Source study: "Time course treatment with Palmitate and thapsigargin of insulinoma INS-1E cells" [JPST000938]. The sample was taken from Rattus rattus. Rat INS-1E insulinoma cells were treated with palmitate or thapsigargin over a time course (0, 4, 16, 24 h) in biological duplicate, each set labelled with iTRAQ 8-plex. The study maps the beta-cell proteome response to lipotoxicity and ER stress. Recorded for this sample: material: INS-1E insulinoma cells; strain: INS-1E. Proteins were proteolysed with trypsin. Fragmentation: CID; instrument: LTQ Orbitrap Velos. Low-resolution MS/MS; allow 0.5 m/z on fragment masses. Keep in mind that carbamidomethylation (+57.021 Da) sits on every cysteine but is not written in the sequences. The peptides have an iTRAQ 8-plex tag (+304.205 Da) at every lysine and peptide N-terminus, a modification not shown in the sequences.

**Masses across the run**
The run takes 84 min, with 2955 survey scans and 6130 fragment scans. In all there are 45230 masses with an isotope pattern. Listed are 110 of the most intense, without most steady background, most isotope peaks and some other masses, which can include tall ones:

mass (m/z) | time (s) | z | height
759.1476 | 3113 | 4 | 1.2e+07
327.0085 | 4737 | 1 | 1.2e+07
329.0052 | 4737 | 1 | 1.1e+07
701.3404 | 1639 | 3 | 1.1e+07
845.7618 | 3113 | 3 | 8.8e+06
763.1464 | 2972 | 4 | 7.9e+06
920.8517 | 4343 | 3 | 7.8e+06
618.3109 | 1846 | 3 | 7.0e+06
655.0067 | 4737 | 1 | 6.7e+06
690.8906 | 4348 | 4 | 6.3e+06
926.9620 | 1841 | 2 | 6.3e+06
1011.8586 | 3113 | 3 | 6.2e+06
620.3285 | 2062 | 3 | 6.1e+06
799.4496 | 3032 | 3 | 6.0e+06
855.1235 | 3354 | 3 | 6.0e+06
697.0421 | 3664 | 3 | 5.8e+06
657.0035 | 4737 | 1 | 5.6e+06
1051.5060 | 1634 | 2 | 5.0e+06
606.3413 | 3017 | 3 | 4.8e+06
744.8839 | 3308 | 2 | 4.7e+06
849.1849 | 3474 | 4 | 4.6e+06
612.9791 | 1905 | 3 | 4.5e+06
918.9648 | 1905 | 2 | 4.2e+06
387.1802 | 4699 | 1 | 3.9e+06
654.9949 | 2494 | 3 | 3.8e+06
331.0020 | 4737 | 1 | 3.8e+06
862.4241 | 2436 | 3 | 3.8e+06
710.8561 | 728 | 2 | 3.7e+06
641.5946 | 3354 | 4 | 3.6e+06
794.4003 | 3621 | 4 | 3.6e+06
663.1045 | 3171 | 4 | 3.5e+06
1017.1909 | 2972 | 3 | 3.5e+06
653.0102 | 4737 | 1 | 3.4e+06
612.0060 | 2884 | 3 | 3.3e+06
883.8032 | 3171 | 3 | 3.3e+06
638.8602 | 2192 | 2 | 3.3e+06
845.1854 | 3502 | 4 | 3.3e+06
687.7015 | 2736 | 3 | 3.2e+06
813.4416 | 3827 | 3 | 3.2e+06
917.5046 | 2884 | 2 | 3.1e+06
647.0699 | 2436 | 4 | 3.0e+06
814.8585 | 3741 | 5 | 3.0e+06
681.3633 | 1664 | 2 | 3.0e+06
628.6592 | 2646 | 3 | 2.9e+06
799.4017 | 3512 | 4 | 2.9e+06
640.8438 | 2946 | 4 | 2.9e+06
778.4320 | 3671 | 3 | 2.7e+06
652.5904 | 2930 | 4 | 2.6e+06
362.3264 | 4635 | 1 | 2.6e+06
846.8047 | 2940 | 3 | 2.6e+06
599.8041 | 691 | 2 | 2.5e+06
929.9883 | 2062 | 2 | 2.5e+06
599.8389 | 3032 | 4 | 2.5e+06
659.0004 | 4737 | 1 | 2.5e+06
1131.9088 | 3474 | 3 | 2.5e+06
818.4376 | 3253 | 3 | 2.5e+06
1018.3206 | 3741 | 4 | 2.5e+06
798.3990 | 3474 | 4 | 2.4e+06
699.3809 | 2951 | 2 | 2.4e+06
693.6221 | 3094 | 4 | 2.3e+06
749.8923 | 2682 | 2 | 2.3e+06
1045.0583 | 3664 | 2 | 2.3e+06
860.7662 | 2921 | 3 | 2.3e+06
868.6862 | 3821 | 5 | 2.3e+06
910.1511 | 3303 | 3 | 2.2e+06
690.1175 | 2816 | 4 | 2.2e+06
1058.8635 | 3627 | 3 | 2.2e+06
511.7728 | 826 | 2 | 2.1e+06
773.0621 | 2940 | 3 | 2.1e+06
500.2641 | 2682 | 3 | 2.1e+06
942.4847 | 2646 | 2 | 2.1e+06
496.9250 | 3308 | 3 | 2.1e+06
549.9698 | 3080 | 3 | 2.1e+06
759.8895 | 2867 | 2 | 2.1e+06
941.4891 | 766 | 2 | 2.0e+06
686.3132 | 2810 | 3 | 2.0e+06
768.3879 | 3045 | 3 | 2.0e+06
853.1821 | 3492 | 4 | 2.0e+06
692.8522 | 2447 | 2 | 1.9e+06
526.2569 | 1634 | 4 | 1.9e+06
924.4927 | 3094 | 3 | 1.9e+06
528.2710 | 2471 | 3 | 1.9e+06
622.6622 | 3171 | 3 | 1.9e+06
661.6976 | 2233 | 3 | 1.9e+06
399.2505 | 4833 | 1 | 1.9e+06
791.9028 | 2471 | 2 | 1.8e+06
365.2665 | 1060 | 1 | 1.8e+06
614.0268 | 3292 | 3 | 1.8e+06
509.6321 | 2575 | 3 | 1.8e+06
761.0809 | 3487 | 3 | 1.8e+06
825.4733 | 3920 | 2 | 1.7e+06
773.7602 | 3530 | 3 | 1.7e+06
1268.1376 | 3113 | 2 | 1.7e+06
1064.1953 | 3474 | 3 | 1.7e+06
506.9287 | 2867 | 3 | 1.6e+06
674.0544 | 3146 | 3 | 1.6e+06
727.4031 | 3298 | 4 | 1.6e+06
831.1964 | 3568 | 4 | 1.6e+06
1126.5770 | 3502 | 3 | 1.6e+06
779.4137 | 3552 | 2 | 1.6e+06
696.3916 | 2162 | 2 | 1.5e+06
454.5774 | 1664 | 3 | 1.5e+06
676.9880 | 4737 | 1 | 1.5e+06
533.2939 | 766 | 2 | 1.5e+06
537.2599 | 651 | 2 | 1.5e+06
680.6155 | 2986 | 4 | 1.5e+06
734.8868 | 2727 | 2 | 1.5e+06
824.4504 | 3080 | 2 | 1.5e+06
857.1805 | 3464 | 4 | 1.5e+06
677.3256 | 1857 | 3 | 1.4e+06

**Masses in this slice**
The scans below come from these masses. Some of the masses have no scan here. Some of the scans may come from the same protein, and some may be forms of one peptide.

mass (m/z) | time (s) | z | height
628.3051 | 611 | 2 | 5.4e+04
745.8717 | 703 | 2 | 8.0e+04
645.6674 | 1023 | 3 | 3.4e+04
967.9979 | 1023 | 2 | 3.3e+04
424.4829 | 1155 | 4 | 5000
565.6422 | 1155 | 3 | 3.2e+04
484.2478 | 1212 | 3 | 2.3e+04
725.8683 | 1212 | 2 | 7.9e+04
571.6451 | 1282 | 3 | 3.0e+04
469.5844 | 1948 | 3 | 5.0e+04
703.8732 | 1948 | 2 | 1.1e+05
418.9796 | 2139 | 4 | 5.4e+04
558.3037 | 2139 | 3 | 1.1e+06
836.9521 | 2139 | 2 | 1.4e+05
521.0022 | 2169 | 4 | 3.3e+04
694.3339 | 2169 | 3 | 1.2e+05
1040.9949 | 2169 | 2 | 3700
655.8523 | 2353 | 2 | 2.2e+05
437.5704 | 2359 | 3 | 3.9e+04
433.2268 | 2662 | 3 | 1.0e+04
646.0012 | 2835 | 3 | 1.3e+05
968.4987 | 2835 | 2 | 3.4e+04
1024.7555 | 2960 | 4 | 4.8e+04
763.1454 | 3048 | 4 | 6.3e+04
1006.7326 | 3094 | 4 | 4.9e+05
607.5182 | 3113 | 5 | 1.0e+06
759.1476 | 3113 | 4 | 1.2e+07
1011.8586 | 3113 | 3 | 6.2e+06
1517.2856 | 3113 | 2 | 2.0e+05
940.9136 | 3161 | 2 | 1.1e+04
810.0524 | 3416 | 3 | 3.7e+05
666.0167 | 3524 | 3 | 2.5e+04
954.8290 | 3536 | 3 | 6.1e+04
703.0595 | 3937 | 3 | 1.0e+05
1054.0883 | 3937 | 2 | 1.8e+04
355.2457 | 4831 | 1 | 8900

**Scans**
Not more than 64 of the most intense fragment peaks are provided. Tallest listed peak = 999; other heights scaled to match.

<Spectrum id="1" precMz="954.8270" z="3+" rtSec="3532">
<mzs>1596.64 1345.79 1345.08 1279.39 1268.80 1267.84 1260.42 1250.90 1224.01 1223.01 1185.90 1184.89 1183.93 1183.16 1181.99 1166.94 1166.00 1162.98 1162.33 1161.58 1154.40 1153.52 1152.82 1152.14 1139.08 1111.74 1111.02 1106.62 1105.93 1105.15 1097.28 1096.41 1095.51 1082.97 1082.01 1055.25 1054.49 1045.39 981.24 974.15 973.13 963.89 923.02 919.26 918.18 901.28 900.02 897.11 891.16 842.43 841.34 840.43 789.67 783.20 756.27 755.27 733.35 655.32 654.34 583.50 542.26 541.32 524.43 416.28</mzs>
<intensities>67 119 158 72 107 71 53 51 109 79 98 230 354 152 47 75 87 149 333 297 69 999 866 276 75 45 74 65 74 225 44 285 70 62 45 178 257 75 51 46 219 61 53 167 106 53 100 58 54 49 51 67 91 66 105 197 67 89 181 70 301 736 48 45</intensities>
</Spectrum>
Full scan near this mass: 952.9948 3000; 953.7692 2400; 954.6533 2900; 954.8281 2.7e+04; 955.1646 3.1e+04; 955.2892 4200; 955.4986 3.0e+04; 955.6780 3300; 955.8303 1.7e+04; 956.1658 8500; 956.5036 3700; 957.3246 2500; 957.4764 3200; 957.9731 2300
Assigned peaks: [(541.32, "y5"), (654.34, "y6"), (755.27, "y7"), (918.18, "y8"), (840.43, "y15 2+"), (733.35, "b4"), (981.24, "b6"), (973.13, "b15 2+"), (1105.15, "b17 2+"), (1161.58, "b18 2+"), (1345.08, "b22 2+"), (963.89, "b15-H2O 2+"), (1045.39, "b16-H2O 2+"), (1152.82, "b18-H2O 2+"), (789.67, "b12-H2O 2+ or b12-NH3 2+"), (1054.49, "b16 2+ or a7"), (1096.41, "b17-H2O 2+ or b17-NH3 2+"), (542.26, "y5 M+1"), (655.32, "y6 M+1"), (756.27, "y7 M+1")]
Putative IDs:
1) SLEVTM[Oxidation]TTPESVSDFYTLPVGIR, 0.90
Source protein: Beta-glucuronidase (Gusb, P06760, Rattus norvegicus)

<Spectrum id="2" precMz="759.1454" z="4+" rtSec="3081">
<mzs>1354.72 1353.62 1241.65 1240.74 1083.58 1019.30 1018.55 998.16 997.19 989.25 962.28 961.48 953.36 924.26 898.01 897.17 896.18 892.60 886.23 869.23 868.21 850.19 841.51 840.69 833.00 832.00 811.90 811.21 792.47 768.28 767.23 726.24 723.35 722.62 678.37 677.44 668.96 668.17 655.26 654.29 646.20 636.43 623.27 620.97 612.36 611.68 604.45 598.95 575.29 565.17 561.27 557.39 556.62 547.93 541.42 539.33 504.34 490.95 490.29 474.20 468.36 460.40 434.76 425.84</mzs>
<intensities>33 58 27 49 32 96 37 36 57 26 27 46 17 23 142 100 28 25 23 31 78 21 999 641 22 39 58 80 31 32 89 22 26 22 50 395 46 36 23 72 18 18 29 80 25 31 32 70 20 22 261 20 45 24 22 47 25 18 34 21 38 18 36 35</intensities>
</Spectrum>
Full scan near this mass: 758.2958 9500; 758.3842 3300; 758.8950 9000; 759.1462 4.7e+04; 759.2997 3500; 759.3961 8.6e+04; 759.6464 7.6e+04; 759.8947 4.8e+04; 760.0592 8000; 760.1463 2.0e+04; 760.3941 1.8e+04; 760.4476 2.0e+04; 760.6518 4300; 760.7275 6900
Assigned peaks: [(575.29, "y5"), (792.47, "y11 2+"), (897.17, "y13 2+"), (961.48, "y14 2+"), (1019.30, "y15 2+"), (1083.58, "y16 2+"), (468.36, "b1"), (539.33, "b2"), (654.29, "b3"), (767.23, "b4"), (1240.74, "b8"), (1353.62, "b9"), (677.44, "b9 2+"), (561.27, "y12 3+ or y7 2+"), (840.69, "y12 2+ or b12-H2O 2+"), (655.26, "b3 M+1"), (768.28, "b4 M+1"), (1241.65, "b8 M+1"), (1354.72, "b9 M+1")]
Putative IDs:
1) YADLTEDQLPSCESLKDTIAR, 0.99
Source protein: Phosphoglycerate mutase 1 (Pgam1, P25113, Rattus norvegicus)

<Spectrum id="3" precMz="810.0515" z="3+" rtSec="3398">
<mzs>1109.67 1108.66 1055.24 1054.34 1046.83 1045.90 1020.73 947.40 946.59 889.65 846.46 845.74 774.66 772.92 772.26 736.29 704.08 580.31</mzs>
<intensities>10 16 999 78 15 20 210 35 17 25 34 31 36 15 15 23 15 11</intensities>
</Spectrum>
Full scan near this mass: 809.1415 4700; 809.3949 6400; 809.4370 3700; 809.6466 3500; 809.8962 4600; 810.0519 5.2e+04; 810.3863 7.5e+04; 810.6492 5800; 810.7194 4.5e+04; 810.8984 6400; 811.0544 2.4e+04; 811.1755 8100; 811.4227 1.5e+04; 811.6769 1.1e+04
Assigned peaks: [(889.65, "b13 2+"), (947.40, "b14 2+"), (1020.73, "b15 2+")]
Putative IDs:
1) ISAEEALQHPYFSDFCP[Oxidation]P, 0.15
2) ISAEEALQHPYFSDFCPP[Oxidation], 0.15
Source protein: Cyclin-dependent kinase 5 (Cdk5, Q03114, Rattus norvegicus), if the peptide is right

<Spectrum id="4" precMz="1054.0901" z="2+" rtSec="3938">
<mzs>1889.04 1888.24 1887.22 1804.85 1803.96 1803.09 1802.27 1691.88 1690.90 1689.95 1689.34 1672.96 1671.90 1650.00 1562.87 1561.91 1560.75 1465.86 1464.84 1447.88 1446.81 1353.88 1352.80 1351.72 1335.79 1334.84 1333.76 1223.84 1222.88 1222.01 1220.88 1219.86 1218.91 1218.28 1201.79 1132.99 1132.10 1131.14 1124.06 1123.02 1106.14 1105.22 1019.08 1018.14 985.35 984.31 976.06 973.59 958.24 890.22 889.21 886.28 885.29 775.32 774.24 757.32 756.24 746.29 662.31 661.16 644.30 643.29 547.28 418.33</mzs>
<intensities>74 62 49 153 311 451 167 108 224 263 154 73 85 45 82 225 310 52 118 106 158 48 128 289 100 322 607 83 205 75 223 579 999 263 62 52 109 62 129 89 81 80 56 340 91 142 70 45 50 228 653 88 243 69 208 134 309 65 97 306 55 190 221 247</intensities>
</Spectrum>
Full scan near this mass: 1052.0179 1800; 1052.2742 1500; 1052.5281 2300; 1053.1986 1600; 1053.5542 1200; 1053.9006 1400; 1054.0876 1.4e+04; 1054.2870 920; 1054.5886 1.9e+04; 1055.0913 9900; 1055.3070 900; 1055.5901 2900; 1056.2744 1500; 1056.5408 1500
Assigned peaks: [(756.24, "y7"), (885.29, "y8"), (984.31, "y9"), (1218.91, "y11"), (1333.76, "y12"), (1446.81, "y13"), (1560.75, "y14"), (1689.95, "y15"), (418.33, "b1"), (547.28, "b2"), (661.16, "b3"), (774.24, "b4"), (889.21, "b5"), (1351.72, "b9"), (1464.84, "b10"), (1650.00, "b12"), (1671.90, "y15-H2O"), (958.24, "b6-H2O"), (746.29, "a4"), (643.29, "y6 or b3-H2O"), (662.31, "b3 M+1"), (775.32, "b4 M+1"), (886.28, "y8 M+1"), (890.22, "b5 M+1"), (985.35, "y9 M+1"), (1219.86, "y11 M+1"), (1334.84, "y12 M+1"), (1352.80, "b9 M+1"), (1447.88, "y13 M+1"), (1465.86, "b10 M+1"), (1561.91, "y14 M+1"), (1672.96, "y15-H2O M+1"), (1690.90, "y15 M+1")]
Putative IDs:
1) LENIDSFVELGQVALR, 0.99
Source protein: Nicastrin (Ncstn, Q8CGU6, Rattus norvegicus)

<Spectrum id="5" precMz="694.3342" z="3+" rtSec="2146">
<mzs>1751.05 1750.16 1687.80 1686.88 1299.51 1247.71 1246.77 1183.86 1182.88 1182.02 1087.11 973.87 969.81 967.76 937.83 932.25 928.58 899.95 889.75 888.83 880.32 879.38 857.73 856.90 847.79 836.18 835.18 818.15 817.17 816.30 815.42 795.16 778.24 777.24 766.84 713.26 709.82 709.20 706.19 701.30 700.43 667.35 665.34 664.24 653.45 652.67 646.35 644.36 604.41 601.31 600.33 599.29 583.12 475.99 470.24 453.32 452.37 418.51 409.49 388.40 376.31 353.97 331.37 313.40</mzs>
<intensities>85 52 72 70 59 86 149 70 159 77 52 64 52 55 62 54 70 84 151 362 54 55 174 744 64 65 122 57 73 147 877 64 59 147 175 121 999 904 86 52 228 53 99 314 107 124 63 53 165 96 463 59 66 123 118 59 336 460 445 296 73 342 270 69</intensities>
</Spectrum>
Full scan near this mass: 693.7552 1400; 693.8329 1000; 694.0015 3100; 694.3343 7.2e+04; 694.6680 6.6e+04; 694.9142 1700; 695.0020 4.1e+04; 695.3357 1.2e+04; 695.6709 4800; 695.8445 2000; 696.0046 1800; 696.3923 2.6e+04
Assigned peaks: [(331.37, "y2"), (706.19, "y5"), (353.97, "y5 2+"), (835.18, "y6"), (418.51, "y6 2+"), (475.99, "y7 2+"), (604.41, "y10 2+"), (652.67, "y11 2+"), (709.82, "y12 2+"), (766.84, "y13 2+"), (815.42, "y14 2+"), (452.37, "b1"), (664.24, "b3"), (777.24, "b4"), (1246.77, "b9"), (700.43, "y12-H2O 2+"), (646.35, "b3-H2O"), (453.32, "b1 M+1"), (665.34, "b3 M+1"), (778.24, "b4 M+1"), (836.18, "y6 M+1"), (1247.71, "b9 M+1")]
Putative IDs:
1) M[Oxidation]PDLPGAEDEPYDRR, 0.99
Source protein: Kynurenine--oxoglutarate transaminase 1 (Kyat1, Q08415, Rattus norvegicus)

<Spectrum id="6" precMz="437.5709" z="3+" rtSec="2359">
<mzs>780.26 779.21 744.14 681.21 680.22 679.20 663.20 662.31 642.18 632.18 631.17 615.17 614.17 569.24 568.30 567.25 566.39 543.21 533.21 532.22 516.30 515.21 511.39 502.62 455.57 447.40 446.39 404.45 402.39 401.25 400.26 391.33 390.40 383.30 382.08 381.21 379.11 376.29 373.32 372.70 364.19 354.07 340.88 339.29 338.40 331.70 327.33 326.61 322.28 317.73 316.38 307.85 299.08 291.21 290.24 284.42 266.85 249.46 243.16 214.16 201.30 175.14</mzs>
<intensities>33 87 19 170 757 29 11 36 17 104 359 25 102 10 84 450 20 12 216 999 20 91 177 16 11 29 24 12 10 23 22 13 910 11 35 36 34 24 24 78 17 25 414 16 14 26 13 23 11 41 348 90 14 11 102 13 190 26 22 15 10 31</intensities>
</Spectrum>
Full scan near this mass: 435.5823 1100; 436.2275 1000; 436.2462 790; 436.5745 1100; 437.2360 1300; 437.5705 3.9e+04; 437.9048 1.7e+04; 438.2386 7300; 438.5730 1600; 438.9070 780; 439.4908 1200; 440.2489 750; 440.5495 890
Assigned peaks: [(175.14, "y1"), (290.24, "y2"), (532.22, "y4"), (266.85, "y4 2+"), (631.17, "y5"), (316.38, "y5 2+"), (372.70, "y6 2+"), (446.39, "y7 2+"), (567.25, "b2"), (680.22, "b3"), (340.88, "b3 2+"), (779.21, "b4"), (390.40, "b4 2+"), (447.40, "b5 2+"), (511.39, "b6 2+"), (515.21, "y4-NH3"), (614.17, "y5-NH3"), (662.31, "b3-H2O"), (381.21, "b4-H2O 2+"), (516.30, "y4-NH3 M+1"), (533.21, "y4 M+1"), (568.30, "b2 M+1"), (615.17, "y5-NH3 M+1"), (632.18, "y5 M+1"), (663.20, "b3-H2O M+1"), (681.21, "b3 M+1"), (780.26, "b4 M+1")]
Putative IDs:
1) DFLVNQDR, 0.99
Source protein: LRP chaperone MESD (Mesd, Q5U2R7, Rattus norvegicus)

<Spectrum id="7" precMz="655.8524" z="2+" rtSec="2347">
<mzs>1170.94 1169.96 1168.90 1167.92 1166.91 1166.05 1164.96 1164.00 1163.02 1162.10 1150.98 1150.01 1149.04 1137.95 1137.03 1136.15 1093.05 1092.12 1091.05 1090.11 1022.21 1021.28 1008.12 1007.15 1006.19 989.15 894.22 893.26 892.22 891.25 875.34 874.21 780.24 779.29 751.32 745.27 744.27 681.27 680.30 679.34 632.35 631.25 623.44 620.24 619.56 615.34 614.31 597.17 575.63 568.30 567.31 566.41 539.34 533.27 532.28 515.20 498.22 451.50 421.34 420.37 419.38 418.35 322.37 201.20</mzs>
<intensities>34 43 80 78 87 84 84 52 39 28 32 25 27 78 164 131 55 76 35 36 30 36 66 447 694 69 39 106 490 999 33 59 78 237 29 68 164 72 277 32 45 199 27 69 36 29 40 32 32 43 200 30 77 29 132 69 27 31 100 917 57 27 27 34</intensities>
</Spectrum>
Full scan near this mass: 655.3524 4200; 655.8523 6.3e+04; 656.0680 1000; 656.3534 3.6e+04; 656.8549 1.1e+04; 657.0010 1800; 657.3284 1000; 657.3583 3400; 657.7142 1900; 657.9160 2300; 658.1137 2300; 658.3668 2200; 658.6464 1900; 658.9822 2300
Same neutral mass as scan 6, at another charge and at about the same time. Recurring here: scan 6's b2, b3, b4, y4 and y5.
Assigned peaks: [(532.28, "y4"), (631.25, "y5"), (744.27, "y6"), (891.25, "y7"), (420.37, "b1"), (567.31, "b2"), (680.30, "b3"), (779.29, "b4"), (515.20, "y4-NH3"), (614.31, "y5-NH3"), (539.34, "a2"), (421.34, "b1 M+1"), (533.27, "y4 M+1"), (568.30, "b2 M+1"), (632.35, "y5 M+1"), (681.27, "b3 M+1"), (745.27, "y6 M+1"), (780.24, "b4 M+1"), (892.22, "y7 M+1")]
Putative IDs:
1) DFLVNQDR, 0.99
Source protein: LRP chaperone MESD (Mesd, Q5U2R7, Rattus norvegicus)

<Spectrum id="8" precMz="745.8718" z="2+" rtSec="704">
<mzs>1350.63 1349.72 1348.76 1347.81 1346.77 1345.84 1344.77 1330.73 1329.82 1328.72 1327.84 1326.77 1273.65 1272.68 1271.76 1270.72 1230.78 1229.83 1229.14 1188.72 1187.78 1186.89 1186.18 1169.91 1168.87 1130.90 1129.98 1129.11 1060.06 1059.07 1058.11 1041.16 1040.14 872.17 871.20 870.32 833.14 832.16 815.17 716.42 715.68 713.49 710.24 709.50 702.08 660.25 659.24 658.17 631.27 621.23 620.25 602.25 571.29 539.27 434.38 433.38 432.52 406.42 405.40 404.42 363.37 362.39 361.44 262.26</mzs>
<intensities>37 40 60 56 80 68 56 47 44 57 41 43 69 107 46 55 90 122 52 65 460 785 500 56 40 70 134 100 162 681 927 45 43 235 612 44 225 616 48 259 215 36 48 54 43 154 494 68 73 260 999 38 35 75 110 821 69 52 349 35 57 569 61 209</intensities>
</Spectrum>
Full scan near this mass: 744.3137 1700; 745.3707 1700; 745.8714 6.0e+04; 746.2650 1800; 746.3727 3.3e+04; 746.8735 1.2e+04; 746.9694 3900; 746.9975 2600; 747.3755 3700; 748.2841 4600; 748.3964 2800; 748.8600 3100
Assigned peaks: [(262.26, "y2"), (620.25, "y5"), (832.16, "y7"), (1058.11, "y9"), (362.39, "b1"), (433.38, "b2"), (659.24, "b4"), (871.20, "b6"), (1229.83, "b9"), (602.25, "y5-H2O"), (405.40, "a2"), (631.27, "a4"), (363.37, "b1 M+1"), (434.38, "b2 M+1"), (621.23, "y5 M+1"), (660.25, "b4 M+1"), (833.14, "y7 M+1"), (872.17, "b6 M+1"), (1059.07, "y9 M+1"), (1230.78, "b9 M+1")]
Putative IDs:
1) GAPEPDTQESR, 0.98
Source protein: NAD-dependent protein deacylase sirtuin-5, mitochondrial (Sirt5, Q68FX9, Rattus norvegicus)

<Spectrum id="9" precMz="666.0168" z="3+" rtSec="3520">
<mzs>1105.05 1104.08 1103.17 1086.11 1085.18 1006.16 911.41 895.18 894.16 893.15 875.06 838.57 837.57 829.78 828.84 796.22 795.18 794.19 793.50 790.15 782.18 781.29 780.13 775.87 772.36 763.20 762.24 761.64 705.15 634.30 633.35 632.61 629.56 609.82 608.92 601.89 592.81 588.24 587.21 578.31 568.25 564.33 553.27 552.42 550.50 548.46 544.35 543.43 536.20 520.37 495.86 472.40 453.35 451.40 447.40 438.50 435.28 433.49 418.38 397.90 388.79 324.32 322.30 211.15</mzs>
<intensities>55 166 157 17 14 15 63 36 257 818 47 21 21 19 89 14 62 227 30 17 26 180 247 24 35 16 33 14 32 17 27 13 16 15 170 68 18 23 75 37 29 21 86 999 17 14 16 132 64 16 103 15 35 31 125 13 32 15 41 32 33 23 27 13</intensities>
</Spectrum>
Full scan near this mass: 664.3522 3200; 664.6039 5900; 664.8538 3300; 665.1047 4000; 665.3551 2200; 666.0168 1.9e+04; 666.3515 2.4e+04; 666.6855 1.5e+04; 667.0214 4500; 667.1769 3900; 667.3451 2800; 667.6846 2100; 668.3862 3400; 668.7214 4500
Assigned peaks: [(536.20, "y4"), (780.13, "y6"), (447.40, "y7 2+"), (601.89, "y10 2+"), (578.31, "b2"), (794.19, "b4"), (495.86, "b6 2+"), (608.92, "b8 2+"), (911.41, "b13 2+"), (762.24, "y6-H2O"), (772.36, "b11-H2O 2+"), (828.84, "b12-H2O 2+"), (552.42, "y9 2+ or b7 2+"), (893.15, "y7 or b5"), (1103.17, "y9 or b7"), (763.20, "y6-H2O M+1"), (795.18, "b4 M+1")]
Putative IDs:
1) LCSEVPILEDTLM[Oxidation]R, 0.99
Source protein: Integrator complex subunit 1 (Ints1, F1M8D7, Rattus norvegicus)

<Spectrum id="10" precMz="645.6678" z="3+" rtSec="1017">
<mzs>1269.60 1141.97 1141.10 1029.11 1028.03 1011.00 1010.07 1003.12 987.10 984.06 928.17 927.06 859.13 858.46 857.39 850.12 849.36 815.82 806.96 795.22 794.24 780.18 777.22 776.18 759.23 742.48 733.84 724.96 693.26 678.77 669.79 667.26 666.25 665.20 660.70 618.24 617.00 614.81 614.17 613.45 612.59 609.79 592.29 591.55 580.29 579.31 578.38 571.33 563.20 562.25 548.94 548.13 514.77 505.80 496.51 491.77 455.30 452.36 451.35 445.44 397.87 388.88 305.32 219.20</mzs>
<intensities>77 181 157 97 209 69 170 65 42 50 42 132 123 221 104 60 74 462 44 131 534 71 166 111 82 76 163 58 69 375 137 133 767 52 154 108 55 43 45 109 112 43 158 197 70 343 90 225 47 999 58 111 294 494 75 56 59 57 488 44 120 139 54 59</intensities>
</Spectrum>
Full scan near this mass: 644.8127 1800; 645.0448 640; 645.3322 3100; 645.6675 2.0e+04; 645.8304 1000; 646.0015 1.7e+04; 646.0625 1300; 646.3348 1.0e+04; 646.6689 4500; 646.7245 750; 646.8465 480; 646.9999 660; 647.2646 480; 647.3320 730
Assigned peaks: [(451.35, "y1"), (579.31, "y2"), (666.25, "y3"), (794.24, "y4"), (397.87, "y4 2+"), (578.38, "y7 2+"), (693.26, "b4"), (780.18, "b5"), (927.06, "b6"), (1028.03, "b7"), (514.77, "b7 2+"), (571.33, "b8 2+"), (1269.60, "b9"), (678.77, "b10 2+"), (776.18, "y4-H2O"), (777.22, "y4-NH3"), (505.80, "b7-H2O 2+"), (669.79, "b10-H2O 2+"), (733.84, "b11-H2O 2+"), (665.20, "a4"), (562.25, "b8-H2O 2+ or y2-NH3"), (452.36, "y1 M+1"), (580.29, "y2 M+1"), (667.26, "y3 M+1"), (795.22, "y4 M+1"), (928.17, "b6 M+1"), (1029.11, "b7 M+1")]
Putative IDs:
1) GTDDSM[Oxidation]TLQSQK, 0.99
Source protein: 18 kDa Sin3-associated polypeptide (Sap18, A0ABK0LBN4, Rattus norvegicus)

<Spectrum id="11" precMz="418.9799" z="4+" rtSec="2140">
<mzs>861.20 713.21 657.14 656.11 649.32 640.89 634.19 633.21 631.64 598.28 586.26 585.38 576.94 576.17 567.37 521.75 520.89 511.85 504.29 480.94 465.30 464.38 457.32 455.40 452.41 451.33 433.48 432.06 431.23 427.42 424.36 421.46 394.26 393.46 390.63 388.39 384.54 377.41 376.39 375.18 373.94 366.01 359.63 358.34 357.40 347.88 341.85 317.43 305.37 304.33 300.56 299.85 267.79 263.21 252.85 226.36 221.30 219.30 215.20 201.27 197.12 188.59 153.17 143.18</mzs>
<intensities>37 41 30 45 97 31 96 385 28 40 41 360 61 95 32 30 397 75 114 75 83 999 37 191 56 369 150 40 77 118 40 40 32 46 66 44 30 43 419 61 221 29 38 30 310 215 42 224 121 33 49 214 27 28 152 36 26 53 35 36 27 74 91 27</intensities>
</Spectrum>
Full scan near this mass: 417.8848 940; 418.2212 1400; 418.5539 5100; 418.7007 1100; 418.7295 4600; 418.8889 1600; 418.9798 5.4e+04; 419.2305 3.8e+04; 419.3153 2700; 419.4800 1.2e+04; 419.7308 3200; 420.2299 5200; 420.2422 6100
Assigned peaks: [(451.33, "y1"), (598.28, "y2"), (299.85, "y2 2+"), (357.40, "y3 2+"), (464.38, "y5 2+"), (520.89, "y6 2+"), (585.38, "y7 2+"), (649.32, "y8 2+"), (376.39, "b1"), (504.29, "b2"), (252.85, "b2 2+"), (633.21, "b3"), (317.43, "b3 2+"), (373.94, "b4 2+"), (455.40, "y5-H2O 2+"), (377.41, "b1 M+1"), (452.41, "y1 M+1"), (634.19, "b3 M+1")]
Putative IDs:
1) AQELDVDM[Oxidation]K, 0.99
Source protein: NADH dehydrogenase [ubiquinone] iron-sulfur protein 8, mitochondrial (Ndufs8, A0A8I6AL00, Rattus norvegicus)

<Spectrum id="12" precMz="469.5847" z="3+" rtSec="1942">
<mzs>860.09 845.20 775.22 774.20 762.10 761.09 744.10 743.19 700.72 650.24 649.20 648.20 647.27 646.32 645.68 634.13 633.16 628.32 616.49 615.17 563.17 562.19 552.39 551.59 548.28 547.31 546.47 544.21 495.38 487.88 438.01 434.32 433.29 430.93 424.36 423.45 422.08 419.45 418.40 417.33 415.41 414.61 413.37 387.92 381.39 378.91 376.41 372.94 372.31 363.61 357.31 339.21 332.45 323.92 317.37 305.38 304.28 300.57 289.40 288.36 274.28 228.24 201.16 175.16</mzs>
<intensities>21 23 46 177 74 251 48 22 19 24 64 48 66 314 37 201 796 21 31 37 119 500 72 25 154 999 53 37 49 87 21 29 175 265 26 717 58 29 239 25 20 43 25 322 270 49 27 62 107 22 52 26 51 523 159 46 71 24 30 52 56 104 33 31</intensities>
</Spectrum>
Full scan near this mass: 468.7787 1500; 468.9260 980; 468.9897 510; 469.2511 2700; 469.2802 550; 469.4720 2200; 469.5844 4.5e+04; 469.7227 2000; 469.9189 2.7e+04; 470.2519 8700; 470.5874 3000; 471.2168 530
Assigned peaks: [(175.16, "y1"), (433.29, "y3"), (562.19, "y4"), (633.16, "y5"), (317.37, "y5 2+"), (761.09, "y6"), (381.39, "y6 2+"), (430.93, "y7 2+"), (495.38, "y8 2+"), (418.40, "b1"), (547.31, "b2"), (646.32, "b3"), (323.92, "b3 2+"), (774.20, "b4"), (387.92, "b4 2+"), (423.45, "b5 2+"), (487.88, "b6 2+"), (372.31, "y6-H2O 2+"), (628.32, "b3-H2O"), (419.45, "b1 M+1"), (434.32, "y3 M+1"), (548.28, "b2 M+1"), (563.17, "y4 M+1"), (634.13, "y5 M+1"), (647.27, "b3 M+1"), (762.10, "y6 M+1"), (775.22, "b4 M+1")]
Putative IDs:
1) LEVQAEEER, 0.99
Source protein: Pinin (Pnn, D3ZAY8, Rattus norvegicus)

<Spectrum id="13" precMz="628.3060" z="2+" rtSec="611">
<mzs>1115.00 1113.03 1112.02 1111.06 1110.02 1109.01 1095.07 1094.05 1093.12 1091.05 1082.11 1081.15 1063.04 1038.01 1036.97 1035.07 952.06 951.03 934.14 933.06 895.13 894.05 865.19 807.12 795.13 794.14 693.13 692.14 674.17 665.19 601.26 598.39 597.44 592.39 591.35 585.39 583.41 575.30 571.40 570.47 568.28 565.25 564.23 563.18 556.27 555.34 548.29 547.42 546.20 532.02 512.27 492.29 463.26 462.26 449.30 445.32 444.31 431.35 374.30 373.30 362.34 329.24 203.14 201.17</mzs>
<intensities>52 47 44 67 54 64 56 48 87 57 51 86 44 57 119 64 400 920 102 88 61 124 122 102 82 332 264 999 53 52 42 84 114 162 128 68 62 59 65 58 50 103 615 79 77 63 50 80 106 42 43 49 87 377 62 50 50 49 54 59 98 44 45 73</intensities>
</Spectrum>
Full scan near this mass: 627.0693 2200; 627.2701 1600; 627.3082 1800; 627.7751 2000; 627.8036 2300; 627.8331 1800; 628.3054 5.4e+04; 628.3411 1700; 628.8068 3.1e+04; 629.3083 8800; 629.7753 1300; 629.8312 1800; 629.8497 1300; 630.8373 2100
Assigned peaks: [(462.26, "y4"), (591.35, "y5"), (692.14, "y6"), (807.12, "y7"), (894.05, "y8"), (564.23, "b3"), (665.19, "b4"), (794.14, "b5"), (865.19, "b6"), (1081.15, "b8"), (674.17, "y6-H2O"), (546.20, "b3-H2O"), (934.14, "b7-H2O"), (463.26, "y4 M+1"), (565.25, "b3 M+1"), (693.13, "y6 M+1"), (795.13, "b5 M+1"), (895.13, "y8 M+1"), (1082.11, "b8 M+1")]
Putative IDs:
1) GSDTEASER, 0.99
Source protein: von Willebrand factor A domain containing 5B2 (Vwa5b2, D4A7U5, Rattus norvegicus)

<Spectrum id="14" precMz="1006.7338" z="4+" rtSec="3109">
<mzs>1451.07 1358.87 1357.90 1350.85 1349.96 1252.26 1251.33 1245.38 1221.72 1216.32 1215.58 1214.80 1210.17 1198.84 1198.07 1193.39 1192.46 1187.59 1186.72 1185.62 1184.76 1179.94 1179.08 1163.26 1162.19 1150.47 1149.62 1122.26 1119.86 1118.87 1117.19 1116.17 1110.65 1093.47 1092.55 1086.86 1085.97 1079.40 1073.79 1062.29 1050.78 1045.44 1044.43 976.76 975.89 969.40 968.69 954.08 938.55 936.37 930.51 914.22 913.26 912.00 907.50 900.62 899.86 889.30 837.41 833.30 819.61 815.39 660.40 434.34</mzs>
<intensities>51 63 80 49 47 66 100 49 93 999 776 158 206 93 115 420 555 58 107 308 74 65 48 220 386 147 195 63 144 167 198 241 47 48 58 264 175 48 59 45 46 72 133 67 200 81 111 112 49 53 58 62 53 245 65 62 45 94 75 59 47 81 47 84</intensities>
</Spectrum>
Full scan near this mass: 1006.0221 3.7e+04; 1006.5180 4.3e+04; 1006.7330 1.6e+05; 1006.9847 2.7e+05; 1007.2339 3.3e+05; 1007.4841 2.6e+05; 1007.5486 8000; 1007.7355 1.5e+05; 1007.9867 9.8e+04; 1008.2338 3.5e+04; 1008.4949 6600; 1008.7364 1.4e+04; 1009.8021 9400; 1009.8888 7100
Assigned peaks: no ion series assigned
Putative IDs: no reliable match

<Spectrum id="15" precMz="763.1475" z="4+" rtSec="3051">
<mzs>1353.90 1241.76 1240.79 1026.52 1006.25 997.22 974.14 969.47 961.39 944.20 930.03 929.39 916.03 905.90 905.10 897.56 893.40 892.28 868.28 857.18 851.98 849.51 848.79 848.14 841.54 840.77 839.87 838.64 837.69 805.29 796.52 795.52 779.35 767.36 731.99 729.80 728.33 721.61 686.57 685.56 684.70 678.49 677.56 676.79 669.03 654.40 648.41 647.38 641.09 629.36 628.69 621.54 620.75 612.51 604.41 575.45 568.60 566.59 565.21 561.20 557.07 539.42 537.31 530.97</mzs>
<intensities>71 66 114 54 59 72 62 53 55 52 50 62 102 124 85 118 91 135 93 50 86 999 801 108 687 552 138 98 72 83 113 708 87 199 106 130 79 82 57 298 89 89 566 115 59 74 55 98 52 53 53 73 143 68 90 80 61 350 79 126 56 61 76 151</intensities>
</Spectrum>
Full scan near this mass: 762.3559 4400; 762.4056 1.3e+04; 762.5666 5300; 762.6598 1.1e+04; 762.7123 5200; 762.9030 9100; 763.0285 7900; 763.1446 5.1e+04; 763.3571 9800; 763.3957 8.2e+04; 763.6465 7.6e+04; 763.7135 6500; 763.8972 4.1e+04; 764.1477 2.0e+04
Against scan 2, the neutral mass is about 16.01 Da heavier. Recurring here: scan 2's b2, b3, b4, b8, b9 2+ and y5.
Assigned peaks: [(575.45, "y5"), (669.03, "y9 2+"), (566.59, "y12 3+"), (905.90, "y13 2+"), (539.42, "b2"), (654.40, "b3"), (767.36, "b4"), (868.28, "b5"), (1240.79, "b8"), (677.56, "b9 2+"), (604.41, "y8 2+ or y13 3+"), (848.79, "y12 2+ or b12-H2O 2+"), (1241.76, "b8 M+1")]
Putative IDs:
1) YADLTEDQLP[Oxidation]SCESLKDTIAR, 0.65
Source protein: Phosphoglycerate mutase 1 (Pgam1, P25113, Rattus norvegicus), if the peptide is right

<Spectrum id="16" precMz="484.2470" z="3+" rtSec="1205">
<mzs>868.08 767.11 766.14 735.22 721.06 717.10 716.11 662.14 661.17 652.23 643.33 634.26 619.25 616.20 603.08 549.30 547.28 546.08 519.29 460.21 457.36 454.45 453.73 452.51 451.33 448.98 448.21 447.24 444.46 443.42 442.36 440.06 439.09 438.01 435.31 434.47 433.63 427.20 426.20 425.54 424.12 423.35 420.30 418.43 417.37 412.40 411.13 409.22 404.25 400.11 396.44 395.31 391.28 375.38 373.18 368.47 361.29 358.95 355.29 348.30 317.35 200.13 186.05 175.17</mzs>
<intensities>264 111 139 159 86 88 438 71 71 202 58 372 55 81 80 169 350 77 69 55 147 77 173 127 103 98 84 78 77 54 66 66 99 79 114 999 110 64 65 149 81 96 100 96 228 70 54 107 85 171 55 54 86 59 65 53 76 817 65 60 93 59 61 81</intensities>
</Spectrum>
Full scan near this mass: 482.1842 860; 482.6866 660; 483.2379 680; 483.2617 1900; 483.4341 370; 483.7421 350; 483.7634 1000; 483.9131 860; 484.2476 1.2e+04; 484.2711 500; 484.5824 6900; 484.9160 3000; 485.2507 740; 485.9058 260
Assigned peaks: [(619.25, "y5"), (716.11, "y6"), (358.95, "y6 2+"), (409.22, "y7 2+"), (452.51, "y8 2+"), (547.28, "b2"), (634.26, "b3"), (735.22, "b4"), (652.23, "b9 2+"), (616.20, "b3-H2O"), (519.29, "a2"), (717.10, "y6 M+1")]
Putative IDs:
1) ELSTPERGEE, 0.95
Source protein: Testis expressed 264 (Tex264, A6I2V0, Rattus norvegicus)

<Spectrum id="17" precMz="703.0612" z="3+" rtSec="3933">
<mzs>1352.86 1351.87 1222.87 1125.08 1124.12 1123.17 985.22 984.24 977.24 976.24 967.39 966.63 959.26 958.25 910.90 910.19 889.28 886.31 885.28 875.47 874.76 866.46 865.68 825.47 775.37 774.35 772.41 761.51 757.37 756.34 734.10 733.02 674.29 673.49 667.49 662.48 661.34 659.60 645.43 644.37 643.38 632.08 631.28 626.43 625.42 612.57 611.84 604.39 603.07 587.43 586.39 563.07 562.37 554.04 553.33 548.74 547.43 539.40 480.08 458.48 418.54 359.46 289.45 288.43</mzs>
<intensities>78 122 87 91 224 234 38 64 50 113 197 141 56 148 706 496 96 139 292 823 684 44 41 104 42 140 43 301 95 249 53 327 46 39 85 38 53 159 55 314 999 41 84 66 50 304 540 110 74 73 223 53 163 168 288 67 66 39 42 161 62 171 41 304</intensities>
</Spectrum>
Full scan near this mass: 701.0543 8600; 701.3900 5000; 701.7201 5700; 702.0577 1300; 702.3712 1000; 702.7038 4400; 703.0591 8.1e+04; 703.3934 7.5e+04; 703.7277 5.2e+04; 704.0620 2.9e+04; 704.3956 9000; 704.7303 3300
Same neutral mass as scan 4, in a different charge state and at about the same time. Shared peaks include that scan's b1, b2, b3, b4, b5, b9, y7 and y8.
Assigned peaks: [(288.43, "y2"), (359.46, "y3"), (458.48, "y4"), (586.39, "y5"), (643.38, "y6"), (756.34, "y7"), (885.28, "y8"), (418.54, "b1"), (547.43, "b2"), (661.34, "b3"), (774.35, "b4"), (889.28, "b5"), (562.37, "b7 2+"), (1222.87, "b8"), (611.84, "b8 2+"), (1351.87, "b9"), (733.02, "b10 2+"), (761.51, "b11 2+"), (825.47, "b12 2+"), (875.47, "b13 2+"), (910.90, "b14 2+"), (967.39, "b15 2+"), (625.42, "y6-H2O"), (626.43, "y6-NH3"), (603.07, "b8-H2O 2+"), (958.25, "b15-H2O 2+"), (667.49, "y12 2+ or b9-H2O 2+"), (587.43, "y5 M+1"), (644.37, "y6 M+1"), (757.37, "y7 M+1"), (775.37, "b4 M+1"), (886.31, "y8 M+1"), (1352.86, "b9 M+1")]
Putative IDs:
1) LENIDSFVELGQVALR, 0.99
Source protein: Nicastrin (Ncstn, Q8CGU6, Rattus norvegicus)

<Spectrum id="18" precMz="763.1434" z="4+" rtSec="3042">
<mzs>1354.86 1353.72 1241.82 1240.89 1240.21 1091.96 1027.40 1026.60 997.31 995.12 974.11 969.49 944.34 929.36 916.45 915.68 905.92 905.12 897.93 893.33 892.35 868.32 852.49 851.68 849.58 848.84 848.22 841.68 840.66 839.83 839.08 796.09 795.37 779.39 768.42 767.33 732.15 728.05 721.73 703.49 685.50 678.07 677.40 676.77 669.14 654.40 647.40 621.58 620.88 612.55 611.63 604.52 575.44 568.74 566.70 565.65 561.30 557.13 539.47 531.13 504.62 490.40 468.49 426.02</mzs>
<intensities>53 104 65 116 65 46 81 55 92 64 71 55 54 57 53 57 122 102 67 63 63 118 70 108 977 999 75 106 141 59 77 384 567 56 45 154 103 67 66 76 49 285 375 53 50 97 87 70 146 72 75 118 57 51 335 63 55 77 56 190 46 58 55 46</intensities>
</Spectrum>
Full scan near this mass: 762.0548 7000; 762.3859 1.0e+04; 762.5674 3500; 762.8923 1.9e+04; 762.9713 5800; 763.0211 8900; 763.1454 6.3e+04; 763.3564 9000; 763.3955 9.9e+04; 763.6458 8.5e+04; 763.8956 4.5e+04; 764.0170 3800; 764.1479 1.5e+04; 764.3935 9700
Against scan 2, this peptide measures about 15.99 Da heavier. The peaks in common include scan 2's b2, b3, b4, b9, b9 2+ and y5. Shifted by that mass, divided by the ion's charge: that scan's y15 2+ to 1027.40.
Assigned peaks: [(575.44, "y5"), (604.52, "y8 2+"), (848.84, "y12 2+"), (566.70, "y12 3+"), (905.92, "y13 2+"), (1027.40, "y15 2+"), (539.47, "b2"), (654.40, "b3"), (767.33, "b4"), (868.32, "b5"), (997.31, "b6"), (620.88, "b8 2+"), (1353.72, "b9"), (677.40, "b9 2+"), (1354.86, "b9 M+1")]
Putative IDs:
1) YADLTEDQLP[Oxidation]SCESLKDTIAR, 0.50
Source protein: Phosphoglycerate mutase 1 (Pgam1, P25113, Rattus norvegicus), if the peptide is right

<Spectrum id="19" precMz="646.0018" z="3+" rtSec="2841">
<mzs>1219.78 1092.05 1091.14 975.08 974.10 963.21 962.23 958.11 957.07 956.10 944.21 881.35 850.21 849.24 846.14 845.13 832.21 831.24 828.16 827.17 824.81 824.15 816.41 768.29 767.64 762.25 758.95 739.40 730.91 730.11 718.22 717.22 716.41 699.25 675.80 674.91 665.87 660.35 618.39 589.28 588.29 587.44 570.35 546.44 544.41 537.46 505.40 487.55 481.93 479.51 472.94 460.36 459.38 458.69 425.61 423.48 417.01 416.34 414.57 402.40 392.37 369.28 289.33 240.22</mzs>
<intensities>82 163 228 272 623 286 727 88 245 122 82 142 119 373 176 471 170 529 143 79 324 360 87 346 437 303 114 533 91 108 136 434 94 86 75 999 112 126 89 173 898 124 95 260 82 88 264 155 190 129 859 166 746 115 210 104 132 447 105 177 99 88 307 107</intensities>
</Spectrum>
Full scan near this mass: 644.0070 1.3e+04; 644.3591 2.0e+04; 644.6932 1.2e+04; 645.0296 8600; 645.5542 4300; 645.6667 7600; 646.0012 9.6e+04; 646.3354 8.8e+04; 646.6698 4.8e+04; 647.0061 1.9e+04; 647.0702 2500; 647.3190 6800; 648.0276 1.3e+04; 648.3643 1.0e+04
Assigned peaks: [(459.38, "y4"), (588.29, "y5"), (717.22, "y6"), (845.13, "y7"), (423.48, "y7 2+"), (974.10, "y8"), (487.55, "y8 2+"), (544.41, "y9 2+"), (716.41, "y12 2+"), (762.25, "b4"), (849.24, "b5"), (962.23, "b6"), (546.44, "b7 2+"), (674.91, "b9 2+"), (739.40, "b10 2+"), (767.64, "b11 2+"), (824.15, "b12 2+"), (881.35, "b13 2+"), (699.25, "y6-H2O"), (827.17, "y7-H2O"), (831.24, "b5-H2O"), (665.87, "b9-H2O 2+"), (758.95, "b11-H2O 2+"), (460.36, "y4 M+1"), (589.28, "y5 M+1"), (718.22, "y6 M+1"), (832.21, "b5-H2O M+1"), (846.14, "y7 M+1"), (850.21, "b5 M+1"), (963.21, "b6 M+1"), (975.08, "y8 M+1")]
Putative IDs:
1) SIEQSIEQEEGLNR, 0.99
Source protein: Syntaxin-1A (Stx1a, P32851, Rattus norvegicus)

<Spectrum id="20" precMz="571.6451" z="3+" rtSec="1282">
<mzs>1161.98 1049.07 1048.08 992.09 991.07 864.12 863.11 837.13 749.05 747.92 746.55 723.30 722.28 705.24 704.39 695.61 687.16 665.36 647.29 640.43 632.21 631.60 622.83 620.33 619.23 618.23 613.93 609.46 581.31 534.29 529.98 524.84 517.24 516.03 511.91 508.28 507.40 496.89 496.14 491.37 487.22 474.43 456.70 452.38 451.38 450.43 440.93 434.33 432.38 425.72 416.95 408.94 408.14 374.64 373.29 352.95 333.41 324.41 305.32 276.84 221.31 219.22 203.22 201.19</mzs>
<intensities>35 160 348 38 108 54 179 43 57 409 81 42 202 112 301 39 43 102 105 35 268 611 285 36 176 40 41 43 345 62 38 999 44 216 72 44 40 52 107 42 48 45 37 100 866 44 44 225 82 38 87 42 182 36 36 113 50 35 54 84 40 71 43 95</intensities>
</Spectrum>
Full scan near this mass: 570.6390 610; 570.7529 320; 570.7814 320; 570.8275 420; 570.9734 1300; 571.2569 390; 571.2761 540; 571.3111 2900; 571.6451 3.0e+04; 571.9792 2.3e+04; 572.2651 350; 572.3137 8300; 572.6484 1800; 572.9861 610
Assigned peaks: [(451.38, "y1"), (276.84, "y2 2+"), (665.36, "y3"), (722.28, "y4"), (425.72, "y5 2+"), (640.43, "y9 2+"), (619.23, "b3"), (747.92, "b4"), (863.11, "b5"), (432.38, "b5 2+"), (991.07, "b6"), (496.14, "b6 2+"), (1048.08, "b7"), (524.84, "b7 2+"), (581.31, "b8 2+"), (631.60, "b9 2+"), (647.29, "y3-H2O"), (622.83, "b9-H2O 2+"), (516.03, "b7-H2O 2+ or b7-NH3 2+"), (452.38, "y1 M+1"), (620.33, "b3 M+1"), (723.30, "y4 M+1"), (749.05, "b4 M+1"), (864.12, "b5 M+1"), (992.09, "b6 M+1"), (1049.07, "b7 M+1")]
Putative IDs:
1) EGQEDQGLTK, 0.99
Source protein: Polypyrimidine tract-binding protein 1 (Ptbp1, Q00438, Rattus norvegicus) (or a close relative)

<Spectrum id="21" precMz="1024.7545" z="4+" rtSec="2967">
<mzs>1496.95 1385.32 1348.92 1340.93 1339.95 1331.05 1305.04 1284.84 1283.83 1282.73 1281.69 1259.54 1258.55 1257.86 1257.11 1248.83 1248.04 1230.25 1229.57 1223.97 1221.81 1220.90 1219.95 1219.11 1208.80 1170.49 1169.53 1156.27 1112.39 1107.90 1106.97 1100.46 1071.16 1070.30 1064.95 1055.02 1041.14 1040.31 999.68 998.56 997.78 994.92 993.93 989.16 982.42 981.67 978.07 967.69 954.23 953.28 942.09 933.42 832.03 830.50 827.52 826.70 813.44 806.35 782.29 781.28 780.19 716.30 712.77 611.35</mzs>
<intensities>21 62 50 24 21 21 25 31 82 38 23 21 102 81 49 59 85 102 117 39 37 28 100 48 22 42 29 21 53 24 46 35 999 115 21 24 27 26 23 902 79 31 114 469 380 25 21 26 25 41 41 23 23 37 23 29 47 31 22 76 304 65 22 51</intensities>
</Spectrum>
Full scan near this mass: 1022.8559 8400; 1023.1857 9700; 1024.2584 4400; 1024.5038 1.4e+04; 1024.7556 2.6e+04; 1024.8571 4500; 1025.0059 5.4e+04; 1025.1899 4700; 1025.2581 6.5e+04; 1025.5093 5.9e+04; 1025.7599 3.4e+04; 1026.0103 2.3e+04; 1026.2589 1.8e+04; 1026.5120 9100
Assigned peaks: no ion series assigned
Putative IDs: unidentified

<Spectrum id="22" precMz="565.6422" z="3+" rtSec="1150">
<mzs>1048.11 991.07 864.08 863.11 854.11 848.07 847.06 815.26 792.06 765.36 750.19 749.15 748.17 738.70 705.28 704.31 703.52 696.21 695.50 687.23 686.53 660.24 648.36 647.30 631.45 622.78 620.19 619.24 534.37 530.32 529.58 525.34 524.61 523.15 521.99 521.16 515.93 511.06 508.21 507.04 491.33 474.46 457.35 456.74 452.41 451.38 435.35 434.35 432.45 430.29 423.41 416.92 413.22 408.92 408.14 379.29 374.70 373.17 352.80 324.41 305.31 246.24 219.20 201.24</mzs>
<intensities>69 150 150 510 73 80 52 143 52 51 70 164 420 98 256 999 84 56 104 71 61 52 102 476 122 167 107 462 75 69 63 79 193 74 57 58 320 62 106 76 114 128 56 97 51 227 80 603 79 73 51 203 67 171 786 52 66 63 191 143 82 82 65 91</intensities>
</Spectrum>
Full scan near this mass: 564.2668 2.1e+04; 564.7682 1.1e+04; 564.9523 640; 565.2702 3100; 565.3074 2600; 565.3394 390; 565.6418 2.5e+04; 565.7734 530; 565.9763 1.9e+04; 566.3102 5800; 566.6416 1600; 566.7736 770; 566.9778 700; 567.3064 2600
Against scan 20, this peptide measures about 18.01 Da lighter. Recurring here: that scan's b3, b4, b5, b7 2+ and y1. Moved by the same mass, divided by the ion's charge: scan 20's y3 to 647.30, y4 to 704.31, y5 2+ to 416.92, y9 2+ to 631.45.
Assigned peaks: [(451.38, "y1"), (534.37, "y2"), (647.30, "y3"), (324.41, "y3 2+"), (704.31, "y4"), (352.80, "y4 2+"), (416.92, "y5 2+"), (474.46, "y6 2+"), (631.45, "y9 2+"), (434.35, "b1"), (491.33, "b2"), (246.24, "b2 2+"), (619.24, "b3"), (748.17, "b4"), (863.11, "b5"), (524.61, "b7 2+"), (687.23, "y4-NH3"), (515.93, "b7-H2O 2+"), (435.35, "b1 M+1"), (452.41, "y1 M+1"), (620.19, "b3 M+1"), (648.36, "y3 M+1"), (705.28, "y4 M+1"), (749.15, "b4 M+1"), (864.08, "b5 M+1")]
Putative IDs:
1) EGQEDQGLT[Dehydrated]K, 0.90
Source protein: Polypyrimidine tract-binding protein 1 (Ptbp1, Q00438, Rattus norvegicus) (or a close relative)

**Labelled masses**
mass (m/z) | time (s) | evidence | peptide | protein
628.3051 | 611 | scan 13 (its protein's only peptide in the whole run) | GSDTEASER | Vwa5b2 (rests on one peptide)
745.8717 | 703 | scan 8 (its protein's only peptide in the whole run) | GAPEPDTQESR | Sirt5 (rests on one peptide)
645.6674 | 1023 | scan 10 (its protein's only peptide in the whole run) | GTDDSM[Oxidation]TLQSQK | Sap18 (rests on one peptide)
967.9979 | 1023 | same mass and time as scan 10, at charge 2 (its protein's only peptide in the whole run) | GTDDSM[Oxidation]TLQSQK | Sap18 (rests on one peptide)
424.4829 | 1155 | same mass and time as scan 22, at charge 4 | EGQEDQGLT[Dehydrated]K | Ptbp1 (or a close relative)
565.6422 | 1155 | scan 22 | EGQEDQGLT[Dehydrated]K | Ptbp1 (or a close relative)
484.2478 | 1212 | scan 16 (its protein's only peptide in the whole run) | ELSTPERGEE | Tex264 (rests on one peptide)
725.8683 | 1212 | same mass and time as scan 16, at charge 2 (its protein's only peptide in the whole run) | ELSTPERGEE | Tex264 (rests on one peptide)
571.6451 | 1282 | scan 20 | EGQEDQGLTK | Ptbp1 (or a close relative)
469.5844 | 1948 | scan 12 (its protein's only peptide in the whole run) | LEVQAEEER | Pnn (rests on one peptide)
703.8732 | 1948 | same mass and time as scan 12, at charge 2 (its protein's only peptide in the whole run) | LEVQAEEER | Pnn (rests on one peptide)
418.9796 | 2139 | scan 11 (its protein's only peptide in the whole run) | AQELDVDM[Oxidation]K | Ndufs8 (rests on one peptide)
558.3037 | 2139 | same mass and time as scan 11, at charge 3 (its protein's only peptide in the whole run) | AQELDVDM[Oxidation]K | Ndufs8 (rests on one peptide)
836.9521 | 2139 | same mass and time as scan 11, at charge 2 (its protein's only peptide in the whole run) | AQELDVDM[Oxidation]K | Ndufs8 (rests on one peptide)
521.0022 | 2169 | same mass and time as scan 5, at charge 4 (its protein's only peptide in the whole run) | M[Oxidation]PDLPGAEDEPYDRR | Kyat1 (rests on one peptide)
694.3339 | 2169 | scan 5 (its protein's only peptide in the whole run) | M[Oxidation]PDLPGAEDEPYDRR | Kyat1 (rests on one peptide)
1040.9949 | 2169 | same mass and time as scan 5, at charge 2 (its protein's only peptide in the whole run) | M[Oxidation]PDLPGAEDEPYDRR | Kyat1 (rests on one peptide)
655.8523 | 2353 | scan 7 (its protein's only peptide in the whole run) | DFLVNQDR | Mesd (rests on one peptide)
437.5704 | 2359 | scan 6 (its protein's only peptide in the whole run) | DFLVNQDR | Mesd (rests on one peptide)
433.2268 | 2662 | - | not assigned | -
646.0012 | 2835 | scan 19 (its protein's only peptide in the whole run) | SIEQSIEQEEGLNR | Stx1a (rests on one peptide)
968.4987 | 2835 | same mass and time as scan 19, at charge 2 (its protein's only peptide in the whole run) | SIEQSIEQEEGLNR | Stx1a (rests on one peptide)
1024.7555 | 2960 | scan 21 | not assigned | -
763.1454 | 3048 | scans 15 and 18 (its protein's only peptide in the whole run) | YADLTEDQLP[Oxidation]SCESLKDTIAR (uncertain) | Pgam1, if the peptide is right (rests on one peptide)
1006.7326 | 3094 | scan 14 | not assigned | -
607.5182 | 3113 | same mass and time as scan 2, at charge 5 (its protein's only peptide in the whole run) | YADLTEDQLPSCESLKDTIAR | Pgam1 (rests on one peptide)
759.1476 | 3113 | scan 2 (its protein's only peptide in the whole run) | YADLTEDQLPSCESLKDTIAR | Pgam1 (rests on one peptide)
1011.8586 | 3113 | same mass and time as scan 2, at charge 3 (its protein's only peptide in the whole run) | YADLTEDQLPSCESLKDTIAR | Pgam1 (rests on one peptide)
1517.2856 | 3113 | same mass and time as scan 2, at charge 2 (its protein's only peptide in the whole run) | YADLTEDQLPSCESLKDTIAR | Pgam1 (rests on one peptide)
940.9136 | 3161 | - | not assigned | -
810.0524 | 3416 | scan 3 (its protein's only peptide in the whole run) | ISAEEALQHPYFSDFCP[Oxidation]P (only a guess) | Cdk5, if the peptide is right (rests on one peptide)
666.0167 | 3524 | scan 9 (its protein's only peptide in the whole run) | LCSEVPILEDTLM[Oxidation]R | Ints1 (rests on one peptide)
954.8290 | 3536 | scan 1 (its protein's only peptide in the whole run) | SLEVTM[Oxidation]TTPESVSDFYTLPVGIR | Gusb (rests on one peptide)
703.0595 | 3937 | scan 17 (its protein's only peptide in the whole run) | LENIDSFVELGQVALR | Ncstn (rests on one peptide)
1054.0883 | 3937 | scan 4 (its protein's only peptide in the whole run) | LENIDSFVELGQVALR | Ncstn (rests on one peptide)
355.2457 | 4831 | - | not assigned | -